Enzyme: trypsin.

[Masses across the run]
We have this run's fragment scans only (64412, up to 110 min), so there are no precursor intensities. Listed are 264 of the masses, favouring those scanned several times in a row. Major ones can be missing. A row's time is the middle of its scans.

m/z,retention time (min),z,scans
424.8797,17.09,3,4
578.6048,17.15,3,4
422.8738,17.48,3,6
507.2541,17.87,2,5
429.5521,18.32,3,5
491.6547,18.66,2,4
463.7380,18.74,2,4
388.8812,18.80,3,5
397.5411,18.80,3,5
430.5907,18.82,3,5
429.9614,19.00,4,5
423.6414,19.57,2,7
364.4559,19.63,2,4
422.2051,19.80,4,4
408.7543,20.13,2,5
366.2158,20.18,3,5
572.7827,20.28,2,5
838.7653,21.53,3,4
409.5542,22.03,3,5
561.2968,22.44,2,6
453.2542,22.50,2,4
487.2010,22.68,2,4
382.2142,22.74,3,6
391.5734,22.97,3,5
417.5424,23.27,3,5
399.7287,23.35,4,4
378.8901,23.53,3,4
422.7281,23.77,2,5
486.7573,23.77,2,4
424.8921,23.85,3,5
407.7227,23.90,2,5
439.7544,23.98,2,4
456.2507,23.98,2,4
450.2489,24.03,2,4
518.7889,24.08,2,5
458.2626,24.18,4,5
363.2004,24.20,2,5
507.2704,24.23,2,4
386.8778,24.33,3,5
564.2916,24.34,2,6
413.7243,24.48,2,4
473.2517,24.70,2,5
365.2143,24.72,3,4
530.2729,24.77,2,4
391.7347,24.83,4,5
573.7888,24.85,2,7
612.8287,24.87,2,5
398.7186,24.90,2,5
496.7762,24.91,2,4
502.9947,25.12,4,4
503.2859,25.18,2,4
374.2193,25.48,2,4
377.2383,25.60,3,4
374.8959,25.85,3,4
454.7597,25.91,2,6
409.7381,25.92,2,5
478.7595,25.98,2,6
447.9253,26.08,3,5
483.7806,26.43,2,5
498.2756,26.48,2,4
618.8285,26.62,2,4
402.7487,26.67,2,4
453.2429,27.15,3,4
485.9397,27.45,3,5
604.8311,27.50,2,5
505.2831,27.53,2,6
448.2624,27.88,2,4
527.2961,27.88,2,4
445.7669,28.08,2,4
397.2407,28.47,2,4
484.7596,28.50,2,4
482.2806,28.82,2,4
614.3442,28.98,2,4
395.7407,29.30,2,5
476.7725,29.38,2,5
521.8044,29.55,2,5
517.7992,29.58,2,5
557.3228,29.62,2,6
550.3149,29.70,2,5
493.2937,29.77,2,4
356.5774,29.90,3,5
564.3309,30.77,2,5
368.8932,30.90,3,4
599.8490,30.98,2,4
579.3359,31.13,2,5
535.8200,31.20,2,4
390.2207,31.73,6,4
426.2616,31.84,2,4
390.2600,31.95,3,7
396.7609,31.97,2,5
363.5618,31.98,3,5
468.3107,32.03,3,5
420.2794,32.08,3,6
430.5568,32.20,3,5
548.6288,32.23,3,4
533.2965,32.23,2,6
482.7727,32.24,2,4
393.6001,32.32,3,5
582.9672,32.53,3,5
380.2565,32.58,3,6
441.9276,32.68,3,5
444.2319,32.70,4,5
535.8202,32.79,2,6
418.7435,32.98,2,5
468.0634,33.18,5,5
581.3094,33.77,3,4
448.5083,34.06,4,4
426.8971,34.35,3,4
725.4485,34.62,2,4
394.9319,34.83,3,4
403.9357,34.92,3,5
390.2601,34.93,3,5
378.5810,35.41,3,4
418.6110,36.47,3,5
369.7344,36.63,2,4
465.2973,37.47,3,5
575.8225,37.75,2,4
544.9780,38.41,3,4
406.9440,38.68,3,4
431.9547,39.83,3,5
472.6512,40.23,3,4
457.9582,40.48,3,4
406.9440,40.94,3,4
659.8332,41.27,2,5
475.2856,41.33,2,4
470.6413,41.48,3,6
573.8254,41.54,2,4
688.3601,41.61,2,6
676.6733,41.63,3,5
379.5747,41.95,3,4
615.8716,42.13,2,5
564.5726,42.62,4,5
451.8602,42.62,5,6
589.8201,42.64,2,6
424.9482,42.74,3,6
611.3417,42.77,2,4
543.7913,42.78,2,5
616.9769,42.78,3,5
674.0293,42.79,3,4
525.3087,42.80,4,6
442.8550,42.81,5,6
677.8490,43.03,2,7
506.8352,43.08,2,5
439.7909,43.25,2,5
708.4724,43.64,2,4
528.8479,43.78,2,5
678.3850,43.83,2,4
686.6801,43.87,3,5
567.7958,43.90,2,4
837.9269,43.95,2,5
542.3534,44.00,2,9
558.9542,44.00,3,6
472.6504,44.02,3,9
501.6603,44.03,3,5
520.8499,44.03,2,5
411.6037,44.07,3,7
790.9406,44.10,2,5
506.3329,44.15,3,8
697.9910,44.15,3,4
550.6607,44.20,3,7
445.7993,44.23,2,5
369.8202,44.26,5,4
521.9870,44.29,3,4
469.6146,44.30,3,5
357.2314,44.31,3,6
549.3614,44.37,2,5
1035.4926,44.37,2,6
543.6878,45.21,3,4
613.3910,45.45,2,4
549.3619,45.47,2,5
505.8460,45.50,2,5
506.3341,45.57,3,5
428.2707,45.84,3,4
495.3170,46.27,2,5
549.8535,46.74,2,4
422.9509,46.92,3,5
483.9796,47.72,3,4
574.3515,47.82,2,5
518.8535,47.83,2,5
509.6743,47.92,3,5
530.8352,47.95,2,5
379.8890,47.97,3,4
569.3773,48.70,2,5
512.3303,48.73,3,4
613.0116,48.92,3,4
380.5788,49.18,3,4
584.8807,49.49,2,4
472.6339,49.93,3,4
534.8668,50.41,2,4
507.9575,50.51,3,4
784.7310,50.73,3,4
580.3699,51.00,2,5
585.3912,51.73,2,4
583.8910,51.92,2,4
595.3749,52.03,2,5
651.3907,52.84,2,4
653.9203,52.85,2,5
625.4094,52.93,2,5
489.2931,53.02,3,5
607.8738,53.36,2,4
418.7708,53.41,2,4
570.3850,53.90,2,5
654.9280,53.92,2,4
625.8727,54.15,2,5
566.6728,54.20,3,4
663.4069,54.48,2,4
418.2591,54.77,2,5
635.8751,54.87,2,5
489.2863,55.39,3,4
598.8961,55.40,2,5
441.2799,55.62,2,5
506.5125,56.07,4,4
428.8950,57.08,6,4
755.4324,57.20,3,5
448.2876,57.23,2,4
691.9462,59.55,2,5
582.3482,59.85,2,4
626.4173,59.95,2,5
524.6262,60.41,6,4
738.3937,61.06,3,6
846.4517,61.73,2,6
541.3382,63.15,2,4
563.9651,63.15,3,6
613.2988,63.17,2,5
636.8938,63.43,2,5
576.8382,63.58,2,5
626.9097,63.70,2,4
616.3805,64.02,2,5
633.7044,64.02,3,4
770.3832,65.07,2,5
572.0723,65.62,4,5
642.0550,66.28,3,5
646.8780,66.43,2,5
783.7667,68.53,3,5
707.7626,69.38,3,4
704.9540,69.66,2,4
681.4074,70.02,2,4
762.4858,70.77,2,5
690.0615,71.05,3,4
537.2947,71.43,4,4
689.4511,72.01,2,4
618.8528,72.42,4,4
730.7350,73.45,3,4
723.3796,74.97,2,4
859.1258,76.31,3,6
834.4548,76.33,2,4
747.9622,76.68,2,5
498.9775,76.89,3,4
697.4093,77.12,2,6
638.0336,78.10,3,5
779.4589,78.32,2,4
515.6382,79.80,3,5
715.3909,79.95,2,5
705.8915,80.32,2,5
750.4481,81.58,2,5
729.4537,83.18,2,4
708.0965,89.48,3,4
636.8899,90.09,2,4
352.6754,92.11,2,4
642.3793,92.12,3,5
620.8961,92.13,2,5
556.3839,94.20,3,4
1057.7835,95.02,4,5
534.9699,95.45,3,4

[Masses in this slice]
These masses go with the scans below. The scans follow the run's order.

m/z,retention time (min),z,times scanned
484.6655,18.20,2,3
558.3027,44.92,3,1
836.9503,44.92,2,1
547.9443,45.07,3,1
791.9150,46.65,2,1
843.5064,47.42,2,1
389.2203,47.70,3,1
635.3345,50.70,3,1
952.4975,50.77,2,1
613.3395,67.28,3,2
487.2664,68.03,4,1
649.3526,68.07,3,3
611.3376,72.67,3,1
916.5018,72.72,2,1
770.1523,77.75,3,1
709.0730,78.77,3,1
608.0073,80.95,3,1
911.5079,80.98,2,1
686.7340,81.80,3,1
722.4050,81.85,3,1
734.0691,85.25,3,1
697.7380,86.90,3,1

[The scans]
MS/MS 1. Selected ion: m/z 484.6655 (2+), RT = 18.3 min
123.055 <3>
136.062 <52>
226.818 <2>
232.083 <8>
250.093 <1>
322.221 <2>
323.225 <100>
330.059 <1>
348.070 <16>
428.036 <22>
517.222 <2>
Candidates, best first: no peptide assigned

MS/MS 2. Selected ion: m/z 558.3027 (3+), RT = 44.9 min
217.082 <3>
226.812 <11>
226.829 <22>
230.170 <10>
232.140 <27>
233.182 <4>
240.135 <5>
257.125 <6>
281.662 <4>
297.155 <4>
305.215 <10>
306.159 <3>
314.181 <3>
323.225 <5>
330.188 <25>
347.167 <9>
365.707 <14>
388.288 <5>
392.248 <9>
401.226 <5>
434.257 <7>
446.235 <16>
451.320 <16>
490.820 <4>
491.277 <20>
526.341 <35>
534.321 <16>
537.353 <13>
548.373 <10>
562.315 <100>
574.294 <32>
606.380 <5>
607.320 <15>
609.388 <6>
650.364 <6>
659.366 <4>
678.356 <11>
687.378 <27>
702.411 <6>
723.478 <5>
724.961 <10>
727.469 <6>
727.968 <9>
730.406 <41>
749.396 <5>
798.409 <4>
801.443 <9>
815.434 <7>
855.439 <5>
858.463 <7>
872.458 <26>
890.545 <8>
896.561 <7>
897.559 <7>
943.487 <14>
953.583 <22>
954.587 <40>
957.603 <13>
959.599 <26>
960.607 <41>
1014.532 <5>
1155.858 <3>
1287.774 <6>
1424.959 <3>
Candidates, best first:
1. (tmtpro)-EGAPAAGQIQVDGR, confident
Interpreted peaks: 232.140 y2, 240.135 int APA, 257.125 int AGQ, 297.155 int GAPA, 305.215 intact tag, 347.167 y3, 434.257 b1, 446.235 y4, 491.277 b2, 534.321 a3, 562.315 b3, 574.294 y5, 659.366 b4, 687.378 y6, 702.411 a5, 730.406 b5, 798.409 y7-NH3, 801.443 b6, 815.434 y7, 858.463 b7, 872.458 y8, 943.487 y9, 1014.532 y10

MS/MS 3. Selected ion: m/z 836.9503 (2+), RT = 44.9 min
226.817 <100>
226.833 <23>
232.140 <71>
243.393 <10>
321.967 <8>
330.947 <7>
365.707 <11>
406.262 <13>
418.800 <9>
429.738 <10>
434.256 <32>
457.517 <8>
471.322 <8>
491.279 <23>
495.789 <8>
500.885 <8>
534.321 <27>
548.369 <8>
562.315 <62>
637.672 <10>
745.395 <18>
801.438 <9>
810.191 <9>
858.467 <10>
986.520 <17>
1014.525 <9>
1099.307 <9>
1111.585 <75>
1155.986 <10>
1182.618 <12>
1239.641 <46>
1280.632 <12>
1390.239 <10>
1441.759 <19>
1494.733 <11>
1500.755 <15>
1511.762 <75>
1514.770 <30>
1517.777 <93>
Same neutral mass as scan 2, in a different charge state and at about the same time. Recurring here: scan 2's b1, b2, b3, b6, b7, y2 and y10.
Candidates, best first:
1. (tmtpro)-EGAPAAGQIQVDGR, confident
Interpreted peaks: 232.140 y2, 406.262 a1, 434.256 b1, 491.279 b2, 534.321 a3, 562.315 b3, 801.438 b6, 858.467 b7, 986.520 b8, 1014.525 y10, 1111.585 y11, 1182.618 y12, 1239.641 y13, 1441.759 b12

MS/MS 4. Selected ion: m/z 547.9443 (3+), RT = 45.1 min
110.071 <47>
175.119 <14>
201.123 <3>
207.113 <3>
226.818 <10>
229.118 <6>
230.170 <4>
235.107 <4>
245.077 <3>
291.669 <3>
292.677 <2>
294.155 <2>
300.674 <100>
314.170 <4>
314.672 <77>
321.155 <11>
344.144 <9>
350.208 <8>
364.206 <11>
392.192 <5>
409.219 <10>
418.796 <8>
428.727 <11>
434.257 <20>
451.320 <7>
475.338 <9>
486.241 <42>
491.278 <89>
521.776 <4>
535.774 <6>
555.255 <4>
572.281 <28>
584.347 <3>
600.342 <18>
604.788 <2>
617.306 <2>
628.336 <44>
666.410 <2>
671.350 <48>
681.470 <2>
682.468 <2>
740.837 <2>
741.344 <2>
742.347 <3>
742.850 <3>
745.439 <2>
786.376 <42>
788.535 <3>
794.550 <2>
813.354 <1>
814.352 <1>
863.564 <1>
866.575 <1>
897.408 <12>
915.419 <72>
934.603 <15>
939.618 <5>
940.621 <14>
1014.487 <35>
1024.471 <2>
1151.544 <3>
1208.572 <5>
Candidates, best first:
1. (tmtpro)-EGHVEDVYAYR, confident
Interpreted peaks: 110.071 immonium H, 175.119 y1, 201.123 int VE-CO, 207.113 int YA-CO, 229.118 int VE, 235.107 int YA, 245.077 int ED, 294.155 int GHV, 314.672 b3++, 321.155 y2-NH3, 344.144 int VED, 364.206 b4++, 392.192 y3-NH3, 409.219 y3, 428.727 b5++, 434.257 b1, 486.241 b6++, 491.278 b2, 535.774 b7++, 555.255 y4-NH3, 572.281 y4, 600.342 a3, 604.788 y10++, 617.306 b8++, 628.336 b3, 671.350 y5, 786.376 y6, 897.408 y7-H2O, 915.419 y7, 1014.487 y8, 1151.544 y9, 1208.572 y10

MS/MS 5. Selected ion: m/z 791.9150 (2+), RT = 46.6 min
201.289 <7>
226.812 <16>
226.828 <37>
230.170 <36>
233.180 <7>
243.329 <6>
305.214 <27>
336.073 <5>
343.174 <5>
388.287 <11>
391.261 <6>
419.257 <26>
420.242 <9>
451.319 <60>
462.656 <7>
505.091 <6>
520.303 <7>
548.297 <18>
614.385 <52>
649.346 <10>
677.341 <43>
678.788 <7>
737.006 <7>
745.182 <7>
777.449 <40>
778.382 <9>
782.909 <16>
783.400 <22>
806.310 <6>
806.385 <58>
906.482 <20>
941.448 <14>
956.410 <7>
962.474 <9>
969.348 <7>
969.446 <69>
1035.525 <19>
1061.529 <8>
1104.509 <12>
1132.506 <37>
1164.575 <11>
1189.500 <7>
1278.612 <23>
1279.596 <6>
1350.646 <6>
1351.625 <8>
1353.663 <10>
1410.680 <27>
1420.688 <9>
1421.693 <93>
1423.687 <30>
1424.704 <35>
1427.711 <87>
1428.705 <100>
Candidates, best first:
1. (tmtpro)-NEEEYYK(tmtpro), confident
Interpreted peaks: 305.214 intact tag, 391.261 a1, 419.257 b1, 451.319 y1, 520.303 a2, 548.297 b2, 614.385 y2, 649.346 a3, 677.341 b3, 777.449 y3, 782.909 parent-H2O++, 783.400 parent-NH3++, 806.385 b4, 906.482 y4, 941.448 a5, 969.446 b5, 1035.525 y5, 1104.509 a6, 1132.506 b6, 1164.575 y6

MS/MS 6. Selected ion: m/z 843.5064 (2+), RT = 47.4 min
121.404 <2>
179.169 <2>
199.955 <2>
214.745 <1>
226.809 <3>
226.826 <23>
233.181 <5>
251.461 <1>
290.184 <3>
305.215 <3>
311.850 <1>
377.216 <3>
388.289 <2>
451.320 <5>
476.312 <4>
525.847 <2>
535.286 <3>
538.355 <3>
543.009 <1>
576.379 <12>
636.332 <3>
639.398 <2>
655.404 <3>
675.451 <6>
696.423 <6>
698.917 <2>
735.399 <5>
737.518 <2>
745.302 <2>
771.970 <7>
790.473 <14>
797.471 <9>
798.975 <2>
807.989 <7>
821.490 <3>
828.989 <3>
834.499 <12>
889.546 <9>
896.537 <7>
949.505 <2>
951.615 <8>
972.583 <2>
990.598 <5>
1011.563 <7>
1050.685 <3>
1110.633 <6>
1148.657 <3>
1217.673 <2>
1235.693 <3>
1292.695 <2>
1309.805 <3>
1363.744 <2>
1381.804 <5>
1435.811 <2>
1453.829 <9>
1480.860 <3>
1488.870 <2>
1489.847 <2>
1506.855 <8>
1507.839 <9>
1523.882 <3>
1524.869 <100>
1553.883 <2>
Candidates, best first:
1. (tmtpro)-LSESLRSASK(tmtpro), possible
Interpreted peaks: 305.215 intact tag, 451.320 y1, 538.355 y2, 696.423 y4, 834.499 b5, 972.583 b6-H2O, 990.598 b6, 1148.657 b8, 1217.673 b9-H2O, 1235.693 b9

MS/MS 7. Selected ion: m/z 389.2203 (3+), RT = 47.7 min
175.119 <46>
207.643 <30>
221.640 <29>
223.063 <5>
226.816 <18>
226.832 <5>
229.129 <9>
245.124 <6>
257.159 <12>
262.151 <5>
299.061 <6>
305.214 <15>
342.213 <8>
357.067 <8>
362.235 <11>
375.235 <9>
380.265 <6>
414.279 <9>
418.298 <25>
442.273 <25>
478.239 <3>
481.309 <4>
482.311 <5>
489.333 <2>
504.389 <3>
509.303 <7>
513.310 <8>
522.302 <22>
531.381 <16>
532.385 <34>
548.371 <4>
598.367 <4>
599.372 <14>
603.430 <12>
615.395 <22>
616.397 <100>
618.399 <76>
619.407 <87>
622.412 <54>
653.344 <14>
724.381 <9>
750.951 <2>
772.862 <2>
Candidates, best first:
1. (tmtpro)-HAMFLSR, confident
Interpreted peaks: 175.119 y1, 221.640 b1++, 245.124 y2-NH3, 257.159 b2++, 262.151 y2, 305.214 intact tag, 375.235 y3, 414.279 a1, 442.273 b1, 513.310 b2, 522.302 y4, 653.344 y5, 724.381 y6

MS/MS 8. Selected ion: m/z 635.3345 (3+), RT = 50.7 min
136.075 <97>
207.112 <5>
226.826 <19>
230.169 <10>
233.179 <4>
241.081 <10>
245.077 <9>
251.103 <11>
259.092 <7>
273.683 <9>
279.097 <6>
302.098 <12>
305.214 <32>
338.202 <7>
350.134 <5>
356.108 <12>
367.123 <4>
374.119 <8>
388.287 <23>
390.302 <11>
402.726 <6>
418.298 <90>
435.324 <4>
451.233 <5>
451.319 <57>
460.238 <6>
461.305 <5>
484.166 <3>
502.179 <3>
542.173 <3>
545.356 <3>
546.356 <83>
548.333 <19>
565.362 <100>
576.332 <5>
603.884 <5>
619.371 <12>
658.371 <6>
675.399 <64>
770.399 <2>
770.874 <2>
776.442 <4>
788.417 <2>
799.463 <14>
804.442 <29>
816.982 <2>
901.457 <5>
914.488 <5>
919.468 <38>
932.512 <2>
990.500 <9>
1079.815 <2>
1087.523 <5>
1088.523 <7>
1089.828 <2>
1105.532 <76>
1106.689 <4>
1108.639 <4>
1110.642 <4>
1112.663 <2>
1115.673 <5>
Candidates, best first:
1. (tmtpro)-IQEEDADYANK(tmtpro), confident
Interpreted peaks: 136.075 immonium Y, 241.081 int EE-H2O, 245.077 int ED, 251.103 int DY-CO, 259.092 int EE, 279.097 int DY, 302.098 int DAD, 305.214 intact tag, 350.134 int ADY, 356.108 int EED-H2O, 374.119 int EED, 390.302 a1, 418.298 b1, 451.319 y1, 502.179 int QEED, 546.356 b2, 548.333 y2-NH3, 565.362 y2, 619.371 y3-NH3, 658.371 b3-NH3, 675.399 b3, 776.442 a4, 799.463 y4, 804.442 b4, 901.457 b5-H2O, 914.488 y5, 919.468 b5, 990.500 b6, 1087.523 b7-H2O, 1088.523 b7-H2O isotope, 1105.532 b7

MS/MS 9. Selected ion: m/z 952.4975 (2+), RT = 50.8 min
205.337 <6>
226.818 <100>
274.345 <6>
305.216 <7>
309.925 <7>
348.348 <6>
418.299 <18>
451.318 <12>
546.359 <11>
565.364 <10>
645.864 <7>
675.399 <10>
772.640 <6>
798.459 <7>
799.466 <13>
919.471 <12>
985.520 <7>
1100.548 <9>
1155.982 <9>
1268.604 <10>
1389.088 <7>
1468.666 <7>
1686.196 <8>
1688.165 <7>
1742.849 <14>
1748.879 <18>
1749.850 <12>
Same neutral mass as scan 8, in a different charge state and at about the same time. Recurring here: scan 8's b1, b2, b3, b5, y1, y2 and y4.
Candidates, best first:
1. (tmtpro)-IQEEDADYANK(tmtpro), confident
Interpreted peaks: 305.216 intact tag, 418.299 b1, 451.318 y1, 546.359 b2, 565.364 y2, 675.399 b3, 799.466 y4, 919.471 b5, 985.520 y6, 1100.548 y7, 1268.604 b8

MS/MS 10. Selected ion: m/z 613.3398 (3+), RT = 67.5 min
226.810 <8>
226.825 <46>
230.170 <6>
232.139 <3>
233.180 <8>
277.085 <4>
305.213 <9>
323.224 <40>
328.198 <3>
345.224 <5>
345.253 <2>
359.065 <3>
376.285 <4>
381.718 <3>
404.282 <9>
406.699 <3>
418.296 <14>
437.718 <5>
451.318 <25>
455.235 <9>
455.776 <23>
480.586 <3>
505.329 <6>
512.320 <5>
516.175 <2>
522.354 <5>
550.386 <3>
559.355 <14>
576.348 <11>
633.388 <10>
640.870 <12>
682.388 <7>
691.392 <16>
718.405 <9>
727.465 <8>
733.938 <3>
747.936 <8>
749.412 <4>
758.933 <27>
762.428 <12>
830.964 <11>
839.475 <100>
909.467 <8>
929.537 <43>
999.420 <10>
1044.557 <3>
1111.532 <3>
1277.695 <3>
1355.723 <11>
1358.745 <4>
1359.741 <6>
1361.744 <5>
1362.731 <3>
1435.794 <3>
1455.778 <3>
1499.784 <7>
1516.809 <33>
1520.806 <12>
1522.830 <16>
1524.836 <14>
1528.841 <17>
Candidates, best first:
1. (tmtpro)-ISQEM(ox)MALYK(tmtpro), confident
Interpreted peaks: 305.213 intact tag, 418.296 b1, 451.318 y1, 505.329 b2, 633.388 b3, 727.465 y3, 762.428 b4, 909.467 b5, 929.537 y5, 1111.532 b7

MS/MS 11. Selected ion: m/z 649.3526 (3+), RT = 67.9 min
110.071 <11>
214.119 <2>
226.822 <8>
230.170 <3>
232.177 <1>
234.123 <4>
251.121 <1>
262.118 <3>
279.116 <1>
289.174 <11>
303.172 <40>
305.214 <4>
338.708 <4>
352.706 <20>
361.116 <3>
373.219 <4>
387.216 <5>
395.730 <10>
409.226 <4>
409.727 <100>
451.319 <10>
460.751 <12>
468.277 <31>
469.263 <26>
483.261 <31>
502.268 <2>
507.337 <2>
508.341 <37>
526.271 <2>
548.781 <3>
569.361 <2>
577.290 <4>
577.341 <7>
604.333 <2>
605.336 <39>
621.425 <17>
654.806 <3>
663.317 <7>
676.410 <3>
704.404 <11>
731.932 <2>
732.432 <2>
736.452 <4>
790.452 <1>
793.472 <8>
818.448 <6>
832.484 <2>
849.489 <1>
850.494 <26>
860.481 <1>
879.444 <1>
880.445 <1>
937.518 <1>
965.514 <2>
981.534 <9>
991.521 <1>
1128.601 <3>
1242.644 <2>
Candidates, best first:
1. (tmtpro)-YHVNFMGGDLGK(tmtpro), confident
Interpreted peaks: 110.071 immonium H, 214.119 int VN, 234.123 int NF-CO, 251.121 int FM-CO, 262.118 int NF, 279.116 int FM, 303.172 b2++, 305.214 intact tag, 352.706 b3++, 361.116 int MGGD, 409.727 b4++, 451.319 y1, 468.277 b1, 483.261 b5++, 508.341 y2, 548.781 b6++, 577.290 b7++, 577.341 a2, 605.336 b2, 621.425 y3, 654.806 b9-NH3++, 663.317 b9++, 676.410 a3, 704.404 b3, 736.452 y4, 790.452 a4, 793.472 y5, 818.448 b4, 832.484 y6-H2O, 850.494 y6, 937.518 a5, 965.514 b5, 981.534 y7, 1128.601 y8, 1242.644 y9

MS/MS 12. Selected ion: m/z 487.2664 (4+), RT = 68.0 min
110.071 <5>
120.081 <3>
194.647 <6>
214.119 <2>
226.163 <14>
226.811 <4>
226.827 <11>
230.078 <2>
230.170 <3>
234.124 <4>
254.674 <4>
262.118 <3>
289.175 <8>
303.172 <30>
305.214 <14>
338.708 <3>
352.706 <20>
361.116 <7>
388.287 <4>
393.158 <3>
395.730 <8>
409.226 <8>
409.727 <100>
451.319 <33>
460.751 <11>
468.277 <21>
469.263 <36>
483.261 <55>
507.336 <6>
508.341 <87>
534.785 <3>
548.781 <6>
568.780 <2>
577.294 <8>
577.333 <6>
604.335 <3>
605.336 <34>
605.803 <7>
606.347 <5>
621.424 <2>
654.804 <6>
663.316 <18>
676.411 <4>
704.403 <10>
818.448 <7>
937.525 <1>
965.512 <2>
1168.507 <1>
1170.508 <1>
Same neutral mass as scan 11, in a different charge state and at about the same time. Shared peaks include that scan's b5, b5++, b6++, b7++, b9++, y1, y2 and y3.
Candidates, best first:
1. (tmtpro)-YHVNFMGGDLGK(tmtpro), confident
Interpreted peaks: 110.071 immonium H, 120.081 immonium F, 214.119 int VN, 226.163 y1++, 230.078 int GGD, 234.124 int NF-CO, 254.674 y2++, 262.118 int NF, 303.172 b2++, 305.214 intact tag, 352.706 b3++, 361.116 int MGGD, 393.158 int NFM, 409.727 b4++, 451.319 y1, 468.277 b1, 483.261 b5++, 508.341 y2, 548.781 b6++, 568.780 b7-NH3++, 577.294 b7++, 605.336 b2, 605.803 b8++, 621.424 y3, 654.804 b9-NH3++, 663.316 b9++, 676.411 a3, 704.403 b3, 818.448 b4, 937.525 a5, 965.512 b5

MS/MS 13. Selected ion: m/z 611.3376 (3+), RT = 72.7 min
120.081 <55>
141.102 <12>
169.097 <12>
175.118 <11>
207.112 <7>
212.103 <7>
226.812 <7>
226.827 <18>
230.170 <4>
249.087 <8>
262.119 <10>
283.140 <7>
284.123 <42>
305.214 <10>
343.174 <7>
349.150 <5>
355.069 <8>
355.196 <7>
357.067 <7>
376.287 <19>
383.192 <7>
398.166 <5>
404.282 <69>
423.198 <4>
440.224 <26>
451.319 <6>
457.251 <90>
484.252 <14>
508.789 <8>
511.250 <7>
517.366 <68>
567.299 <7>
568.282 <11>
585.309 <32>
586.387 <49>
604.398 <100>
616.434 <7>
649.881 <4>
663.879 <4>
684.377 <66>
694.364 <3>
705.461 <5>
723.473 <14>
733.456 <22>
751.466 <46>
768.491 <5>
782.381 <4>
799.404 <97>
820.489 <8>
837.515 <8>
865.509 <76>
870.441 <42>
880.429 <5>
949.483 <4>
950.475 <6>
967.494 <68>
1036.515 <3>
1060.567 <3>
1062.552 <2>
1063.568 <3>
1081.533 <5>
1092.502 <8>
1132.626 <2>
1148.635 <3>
Candidates, best first:
1. (tmtpro)-VLSFNPADVQPNAR, confident
Interpreted peaks: 120.081 immonium F, 141.102 int PA-CO, 169.097 int PA, 175.118 y1, 212.103 int NP, 262.119 int FN, 283.140 int NPA, 284.123 int PAD, 305.214 intact tag, 343.174 y3-NH3, 349.150 int SFN, 376.287 a1, 383.192 int PADV, 398.166 int NPAD, 404.282 b1, 440.224 y4-NH3, 457.251 y4, 484.252 y9++, 511.250 int PADVQ, 517.366 b2, 568.282 y5-NH3, 585.309 y5, 586.387 b3-H2O, 604.398 b3, 684.377 y6, 723.473 a4, 733.456 b4-H2O, 751.466 b4, 782.381 y7-NH3, 799.404 y7, 837.515 a5, 865.509 b5, 870.441 y8, 949.483 y9-H2O, 950.475 y9-NH3, 967.494 y9, 1081.533 y10, 1148.635 b8

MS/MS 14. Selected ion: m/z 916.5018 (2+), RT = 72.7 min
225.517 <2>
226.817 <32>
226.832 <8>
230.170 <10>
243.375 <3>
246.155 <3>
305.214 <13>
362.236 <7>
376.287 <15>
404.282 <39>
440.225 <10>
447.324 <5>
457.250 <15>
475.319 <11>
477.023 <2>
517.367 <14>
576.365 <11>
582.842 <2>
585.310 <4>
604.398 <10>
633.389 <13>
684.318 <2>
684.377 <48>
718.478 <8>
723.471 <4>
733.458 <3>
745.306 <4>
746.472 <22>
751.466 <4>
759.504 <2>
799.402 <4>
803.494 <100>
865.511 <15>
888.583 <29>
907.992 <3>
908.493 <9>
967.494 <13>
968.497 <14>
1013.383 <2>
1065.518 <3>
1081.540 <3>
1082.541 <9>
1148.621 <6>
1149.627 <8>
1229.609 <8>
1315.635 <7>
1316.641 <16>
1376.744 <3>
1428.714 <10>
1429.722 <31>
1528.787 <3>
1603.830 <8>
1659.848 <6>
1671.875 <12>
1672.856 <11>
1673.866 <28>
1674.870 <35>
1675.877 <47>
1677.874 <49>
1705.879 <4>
The same neutral mass as scan 13, at another charge and at about the same time. Shared peaks include scan 13's b5, b8, y4, y5, y6, y7, y9 and y10.
Candidates, best first:
1. (tmtpro)-VLSFNPADVQPNAR, confident
Interpreted peaks: 246.155 y2, 305.214 intact tag, 376.287 a1, 404.282 b1, 440.225 y4-NH3, 457.250 y4, 517.367 b2, 585.310 y5, 604.398 b3, 684.377 y6, 723.471 a4, 733.458 b4-H2O, 751.466 b4, 799.402 y7, 865.511 b5, 907.992 parent-NH3++, 967.494 y9, 968.497 y9 isotope, 1081.540 y10, 1148.621 b8, 1149.627 b8 isotope, 1315.635 y12, 1428.714 y13

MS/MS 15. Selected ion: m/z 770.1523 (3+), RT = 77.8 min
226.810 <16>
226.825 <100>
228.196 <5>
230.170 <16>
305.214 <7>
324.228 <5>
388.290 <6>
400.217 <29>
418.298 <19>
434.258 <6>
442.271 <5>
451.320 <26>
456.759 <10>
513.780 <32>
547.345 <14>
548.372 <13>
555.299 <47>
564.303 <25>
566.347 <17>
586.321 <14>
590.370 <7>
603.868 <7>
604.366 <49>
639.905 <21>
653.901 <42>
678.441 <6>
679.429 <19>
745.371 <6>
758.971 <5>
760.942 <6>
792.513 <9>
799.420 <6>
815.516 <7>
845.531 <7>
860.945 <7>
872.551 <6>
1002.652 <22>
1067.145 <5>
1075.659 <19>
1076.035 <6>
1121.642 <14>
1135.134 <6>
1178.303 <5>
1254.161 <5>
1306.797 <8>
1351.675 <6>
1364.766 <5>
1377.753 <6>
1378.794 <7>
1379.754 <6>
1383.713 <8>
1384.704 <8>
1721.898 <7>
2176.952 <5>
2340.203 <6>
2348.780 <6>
Candidates, best first:
1. (tmtpro)-GK(tmtpro)LGENVPLLIDK(tmtpro), confident
Interpreted peaks: 305.214 intact tag, 324.228 int PLL, 451.320 y1, 547.345 b5++, 566.347 y2, 604.366 b6++, 653.901 b7++, 679.429 y3, 758.971 b9++, 792.513 y4, 815.516 b10++, 1002.652 y6, 1306.797 b7

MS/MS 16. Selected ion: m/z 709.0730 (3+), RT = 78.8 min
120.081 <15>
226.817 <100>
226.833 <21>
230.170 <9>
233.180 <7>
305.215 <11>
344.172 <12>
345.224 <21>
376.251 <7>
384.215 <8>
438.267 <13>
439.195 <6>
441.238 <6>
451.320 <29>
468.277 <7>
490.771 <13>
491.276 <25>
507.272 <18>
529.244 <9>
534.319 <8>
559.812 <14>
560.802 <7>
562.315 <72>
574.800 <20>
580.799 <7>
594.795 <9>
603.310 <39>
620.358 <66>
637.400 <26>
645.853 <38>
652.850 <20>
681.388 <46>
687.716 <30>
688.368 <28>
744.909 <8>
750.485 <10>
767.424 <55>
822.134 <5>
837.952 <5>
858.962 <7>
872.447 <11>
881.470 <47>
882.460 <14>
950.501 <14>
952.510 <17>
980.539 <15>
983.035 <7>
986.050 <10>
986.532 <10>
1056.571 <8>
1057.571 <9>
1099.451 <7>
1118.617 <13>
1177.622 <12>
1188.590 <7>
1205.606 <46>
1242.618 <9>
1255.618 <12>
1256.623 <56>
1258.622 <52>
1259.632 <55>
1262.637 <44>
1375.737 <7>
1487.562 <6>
Candidates, best first:
1. (tmtpro)-RVLSDNEWAIWK(tmtpro), probable
Interpreted peaks: 305.215 intact tag, 438.267 b5++, 451.320 y1, 559.812 b7++, 637.400 y2, 652.850 b8++, 688.368 b9++, 744.909 b10++, 750.485 y3, 837.952 b11++, 1118.617 b7, 1375.737 b9

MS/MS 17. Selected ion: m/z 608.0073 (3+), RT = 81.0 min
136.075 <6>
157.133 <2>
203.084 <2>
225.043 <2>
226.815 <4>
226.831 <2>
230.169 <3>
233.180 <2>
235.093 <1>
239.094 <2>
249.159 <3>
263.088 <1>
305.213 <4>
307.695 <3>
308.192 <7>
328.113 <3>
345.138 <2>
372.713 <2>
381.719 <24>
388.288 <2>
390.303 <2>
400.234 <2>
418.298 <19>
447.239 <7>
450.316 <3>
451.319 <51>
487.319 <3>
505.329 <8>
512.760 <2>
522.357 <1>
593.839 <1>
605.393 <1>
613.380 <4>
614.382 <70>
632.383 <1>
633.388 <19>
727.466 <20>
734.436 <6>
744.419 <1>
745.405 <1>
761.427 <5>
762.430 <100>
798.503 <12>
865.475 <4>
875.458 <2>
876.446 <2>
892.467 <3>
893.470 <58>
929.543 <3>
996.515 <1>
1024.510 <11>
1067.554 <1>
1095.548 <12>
Compared with scan 10, this peptide measures about 16.00 Da lighter. Recurring here: scan 10's b1, b2, b3, b4, y1, y3 and y5. Moved by the same mass: that scan's b5 to 893.470, b7 to 1095.548.
Candidates, best first:
1. (tmtpro)-ISQEMMALYK(tmtpro), confident
Interpreted peaks: 136.075 immonium Y, 203.084 int MA, 235.093 int MM-CO, 263.088 int MM, 305.213 intact tag, 307.695 y2++, 345.138 int SQE, 390.303 a1, 418.298 b1, 451.319 y1, 487.319 b2-H2O, 505.329 b2, 605.393 a3, 614.382 y2, 633.388 b3, 727.466 y3, 734.436 a4, 744.419 b4-H2O, 745.405 b4-NH3, 762.430 b4, 798.503 y4, 865.475 a5, 875.458 b5-H2O, 876.446 b5-NH3, 893.470 b5, 929.543 y5, 996.515 a6, 1024.510 b6, 1067.554 a7, 1095.548 b7

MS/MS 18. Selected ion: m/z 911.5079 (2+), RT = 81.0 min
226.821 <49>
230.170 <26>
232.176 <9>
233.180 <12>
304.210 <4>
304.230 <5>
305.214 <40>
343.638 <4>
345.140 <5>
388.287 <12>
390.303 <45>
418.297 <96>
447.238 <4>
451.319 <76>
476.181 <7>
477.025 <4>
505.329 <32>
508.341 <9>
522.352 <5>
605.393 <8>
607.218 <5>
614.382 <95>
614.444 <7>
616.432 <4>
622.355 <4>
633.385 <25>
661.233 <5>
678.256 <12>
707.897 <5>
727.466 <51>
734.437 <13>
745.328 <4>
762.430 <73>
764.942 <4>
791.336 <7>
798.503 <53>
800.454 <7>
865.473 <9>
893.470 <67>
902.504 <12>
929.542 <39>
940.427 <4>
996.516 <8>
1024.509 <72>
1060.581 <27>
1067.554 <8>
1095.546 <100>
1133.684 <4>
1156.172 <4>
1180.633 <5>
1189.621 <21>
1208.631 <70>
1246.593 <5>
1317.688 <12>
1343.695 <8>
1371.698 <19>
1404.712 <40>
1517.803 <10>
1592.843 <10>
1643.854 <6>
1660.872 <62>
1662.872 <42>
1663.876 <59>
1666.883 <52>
Same neutral mass as scan 17, at another charge and at about the same time. The peaks in common include scan 17's b5, b6, b7, y1, y2, y3, y4 and y5.
Candidates, best first:
1. (tmtpro)-ISQEMMALYK(tmtpro), confident
Interpreted peaks: 305.214 intact tag, 345.140 int SQE, 390.303 a1, 418.297 b1, 451.319 y1, 476.181 int SQEM, 505.329 b2, 605.393 a3, 614.382 y2, 633.385 b3, 727.466 y3, 734.437 a4, 762.430 b4, 798.503 y4, 865.473 a5, 893.470 b5, 902.504 parent-H2O++, 929.542 y5, 996.516 a6, 1024.509 b6, 1060.581 y6, 1067.554 a7, 1095.546 b7, 1180.633 a8, 1189.621 y7, 1208.631 b8, 1317.688 y8, 1343.695 a9, 1371.698 b9, 1404.712 y9

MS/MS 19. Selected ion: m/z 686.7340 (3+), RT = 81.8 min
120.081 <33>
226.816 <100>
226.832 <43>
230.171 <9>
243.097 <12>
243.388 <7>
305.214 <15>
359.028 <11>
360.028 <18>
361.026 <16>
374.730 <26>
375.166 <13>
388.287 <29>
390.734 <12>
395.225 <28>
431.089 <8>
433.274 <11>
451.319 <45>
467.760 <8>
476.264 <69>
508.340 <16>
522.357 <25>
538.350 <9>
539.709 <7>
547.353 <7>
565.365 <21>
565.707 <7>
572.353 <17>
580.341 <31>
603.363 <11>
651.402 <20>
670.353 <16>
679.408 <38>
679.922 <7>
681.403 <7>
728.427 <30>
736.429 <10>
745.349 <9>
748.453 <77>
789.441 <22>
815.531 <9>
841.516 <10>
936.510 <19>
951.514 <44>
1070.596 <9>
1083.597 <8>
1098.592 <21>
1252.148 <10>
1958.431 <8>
Candidates, best first:
1. (tmtpro)-QFVTNGFVLPEAK(tmtpro), confident
Interpreted peaks: 120.081 immonium F, 305.214 intact tag, 374.730 y4++, 433.274 b1, 451.319 y1, 522.357 y2, 580.341 b2, 651.402 y3, 679.408 b3, 748.453 y4, 951.514 b6, 1070.596 a7, 1098.592 b7

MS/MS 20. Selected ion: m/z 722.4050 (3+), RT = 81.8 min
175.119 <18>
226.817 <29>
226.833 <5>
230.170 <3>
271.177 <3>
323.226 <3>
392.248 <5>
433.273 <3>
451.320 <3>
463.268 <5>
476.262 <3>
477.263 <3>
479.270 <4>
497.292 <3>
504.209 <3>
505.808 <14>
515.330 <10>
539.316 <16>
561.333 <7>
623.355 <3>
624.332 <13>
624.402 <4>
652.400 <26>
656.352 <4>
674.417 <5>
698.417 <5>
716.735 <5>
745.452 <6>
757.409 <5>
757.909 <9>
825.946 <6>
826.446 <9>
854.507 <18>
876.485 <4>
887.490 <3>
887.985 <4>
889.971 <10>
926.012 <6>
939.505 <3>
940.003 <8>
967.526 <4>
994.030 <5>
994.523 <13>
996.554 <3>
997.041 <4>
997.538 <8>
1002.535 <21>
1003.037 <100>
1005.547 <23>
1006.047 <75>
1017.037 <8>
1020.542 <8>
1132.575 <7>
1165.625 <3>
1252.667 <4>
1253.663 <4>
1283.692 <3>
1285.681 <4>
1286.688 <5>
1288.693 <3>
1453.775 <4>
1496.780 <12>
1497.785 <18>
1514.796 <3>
Candidates, best first:
1. (tmtpro)-SFIPFSGDRPLEQVIR, confident
Interpreted peaks: 175.119 y1, 271.177 y2-NH3, 392.248 b1, 497.292 y8-NH3++, 504.209 int PFSGD, 505.808 y8++, 515.330 y4, 539.316 b2, 624.402 a3, 652.400 b3, 656.352 b9++, 716.735 parent-NH3+++, 757.409 y13++, 757.909 y13++ isotope, 825.946 b12++, 826.446 b12++ isotope, 854.507 y7, 887.490 y15++, 887.985 y15++ isotope, 889.971 b13++, 939.505 b14++, 1165.625 y10-NH3, 1252.667 y11-NH3, 1253.663 y11-NH3 isotope, 1496.780 y13-NH3, 1497.785 y13-NH3 isotope
Probably co-isolated: (tmtpro)-QAGIAMPQVAIYHAPDINAFATGAR/4 at m/z 722.64, with 561.333 b3, 674.417 b4, 745.452 b5, 1132.575 y11

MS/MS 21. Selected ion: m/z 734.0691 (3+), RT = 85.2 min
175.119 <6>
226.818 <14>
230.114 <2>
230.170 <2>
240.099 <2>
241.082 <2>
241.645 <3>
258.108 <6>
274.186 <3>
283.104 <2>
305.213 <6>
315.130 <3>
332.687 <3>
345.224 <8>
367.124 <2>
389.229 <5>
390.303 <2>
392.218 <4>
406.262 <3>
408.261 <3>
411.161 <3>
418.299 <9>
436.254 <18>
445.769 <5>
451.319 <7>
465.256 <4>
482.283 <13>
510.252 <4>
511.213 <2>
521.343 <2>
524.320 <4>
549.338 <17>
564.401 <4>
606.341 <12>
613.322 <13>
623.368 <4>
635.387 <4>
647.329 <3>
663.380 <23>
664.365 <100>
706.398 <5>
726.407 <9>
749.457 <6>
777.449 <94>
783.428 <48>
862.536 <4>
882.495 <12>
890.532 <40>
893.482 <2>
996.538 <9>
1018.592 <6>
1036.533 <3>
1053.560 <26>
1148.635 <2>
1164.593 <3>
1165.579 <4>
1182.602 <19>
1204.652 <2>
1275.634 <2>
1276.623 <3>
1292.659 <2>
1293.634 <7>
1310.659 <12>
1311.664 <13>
Candidates, best first:
1. (tmtpro)-MIDLIQEGNVGLMHAVR, confident
Interpreted peaks: 175.119 y1, 230.114 int QE-CO, 240.099 int QE-H2O, 241.645 y4++, 258.108 int QE, 274.186 y2, 305.213 intact tag, 315.130 int QEG, 345.224 y3, 392.218 y7++, 408.261 a1, 436.254 b1, 465.256 y4-NH3, 482.283 y4, 521.343 a2, 549.338 b2, 613.322 y5, 664.365 b3, 726.407 y6, 749.457 a4, 777.449 b4, 783.428 y7, 862.536 a5, 882.495 y8, 890.532 b5, 996.538 y9, 1018.592 b6, 1036.533 y10-NH3, 1053.560 y10, 1164.593 y11-H2O, 1165.579 y11-NH3, 1182.602 y11, 1204.652 b8, 1292.659 y12-H2O, 1293.634 y12-NH3, 1310.659 y12, 1311.664 y12 isotope

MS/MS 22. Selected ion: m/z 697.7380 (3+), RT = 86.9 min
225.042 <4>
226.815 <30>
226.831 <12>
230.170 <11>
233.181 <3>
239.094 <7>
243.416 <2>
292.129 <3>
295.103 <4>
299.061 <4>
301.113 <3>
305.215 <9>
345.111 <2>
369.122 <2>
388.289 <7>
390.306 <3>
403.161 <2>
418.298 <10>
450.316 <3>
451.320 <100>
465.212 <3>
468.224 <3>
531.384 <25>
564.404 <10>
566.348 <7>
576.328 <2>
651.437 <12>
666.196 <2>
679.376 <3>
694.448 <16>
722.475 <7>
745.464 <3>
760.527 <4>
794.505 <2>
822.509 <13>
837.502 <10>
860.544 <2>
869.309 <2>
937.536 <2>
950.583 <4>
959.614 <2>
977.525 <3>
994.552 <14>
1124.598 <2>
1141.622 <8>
Candidates, best first:
1. (tmtpro)-LLYQN(deam)GFLDASLK(tmtpro), confident
Interpreted peaks: 292.129 int YQ, 301.113 int QN(deam)G, 305.215 intact tag, 390.306 a1, 418.298 b1, 451.320 y1, 531.384 b2, 564.404 y2, 651.437 y3, 694.448 b3, 722.475 y4, 794.505 a4, 822.509 b4, 837.502 y5, 937.536 b5, 950.583 y6, 977.525 b6-NH3, 994.552 b6, 1124.598 b7-NH3, 1141.622 b7

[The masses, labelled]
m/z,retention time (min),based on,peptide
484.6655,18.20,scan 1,unassigned
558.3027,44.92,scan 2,(tmtpro)-EGAPAAGQIQVDGR
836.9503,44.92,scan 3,(tmtpro)-EGAPAAGQIQVDGR
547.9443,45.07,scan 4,(tmtpro)-EGHVEDVYAYR
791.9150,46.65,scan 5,(tmtpro)-NEEEYYK(tmtpro)
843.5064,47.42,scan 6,(tmtpro)-LSESLRSASK(tmtpro) (uncertain)
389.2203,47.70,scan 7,(tmtpro)-HAMFLSR
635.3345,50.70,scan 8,(tmtpro)-IQEEDADYANK(tmtpro)
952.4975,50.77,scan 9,(tmtpro)-IQEEDADYANK(tmtpro)
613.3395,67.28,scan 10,(tmtpro)-ISQEM(ox)MALYK(tmtpro)
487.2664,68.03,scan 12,(tmtpro)-YHVNFMGGDLGK(tmtpro)
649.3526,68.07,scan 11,(tmtpro)-YHVNFMGGDLGK(tmtpro)
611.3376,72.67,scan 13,(tmtpro)-VLSFNPADVQPNAR
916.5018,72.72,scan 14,(tmtpro)-VLSFNPADVQPNAR
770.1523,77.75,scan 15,(tmtpro)-GK(tmtpro)LGENVPLLIDK(tmtpro)
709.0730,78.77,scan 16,(tmtpro)-RVLSDNEWAIWK(tmtpro)
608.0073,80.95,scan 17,(tmtpro)-ISQEMMALYK(tmtpro)
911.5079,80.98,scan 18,(tmtpro)-ISQEMMALYK(tmtpro)
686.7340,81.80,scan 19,(tmtpro)-QFVTNGFVLPEAK(tmtpro)
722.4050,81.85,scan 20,(tmtpro)-SFIPFSGDRPLEQVIR
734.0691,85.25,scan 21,(tmtpro)-MIDLIQEGNVGLMHAVR
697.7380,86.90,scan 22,(tmtpro)-LLYQN(deam)GFLDASLK(tmtpro)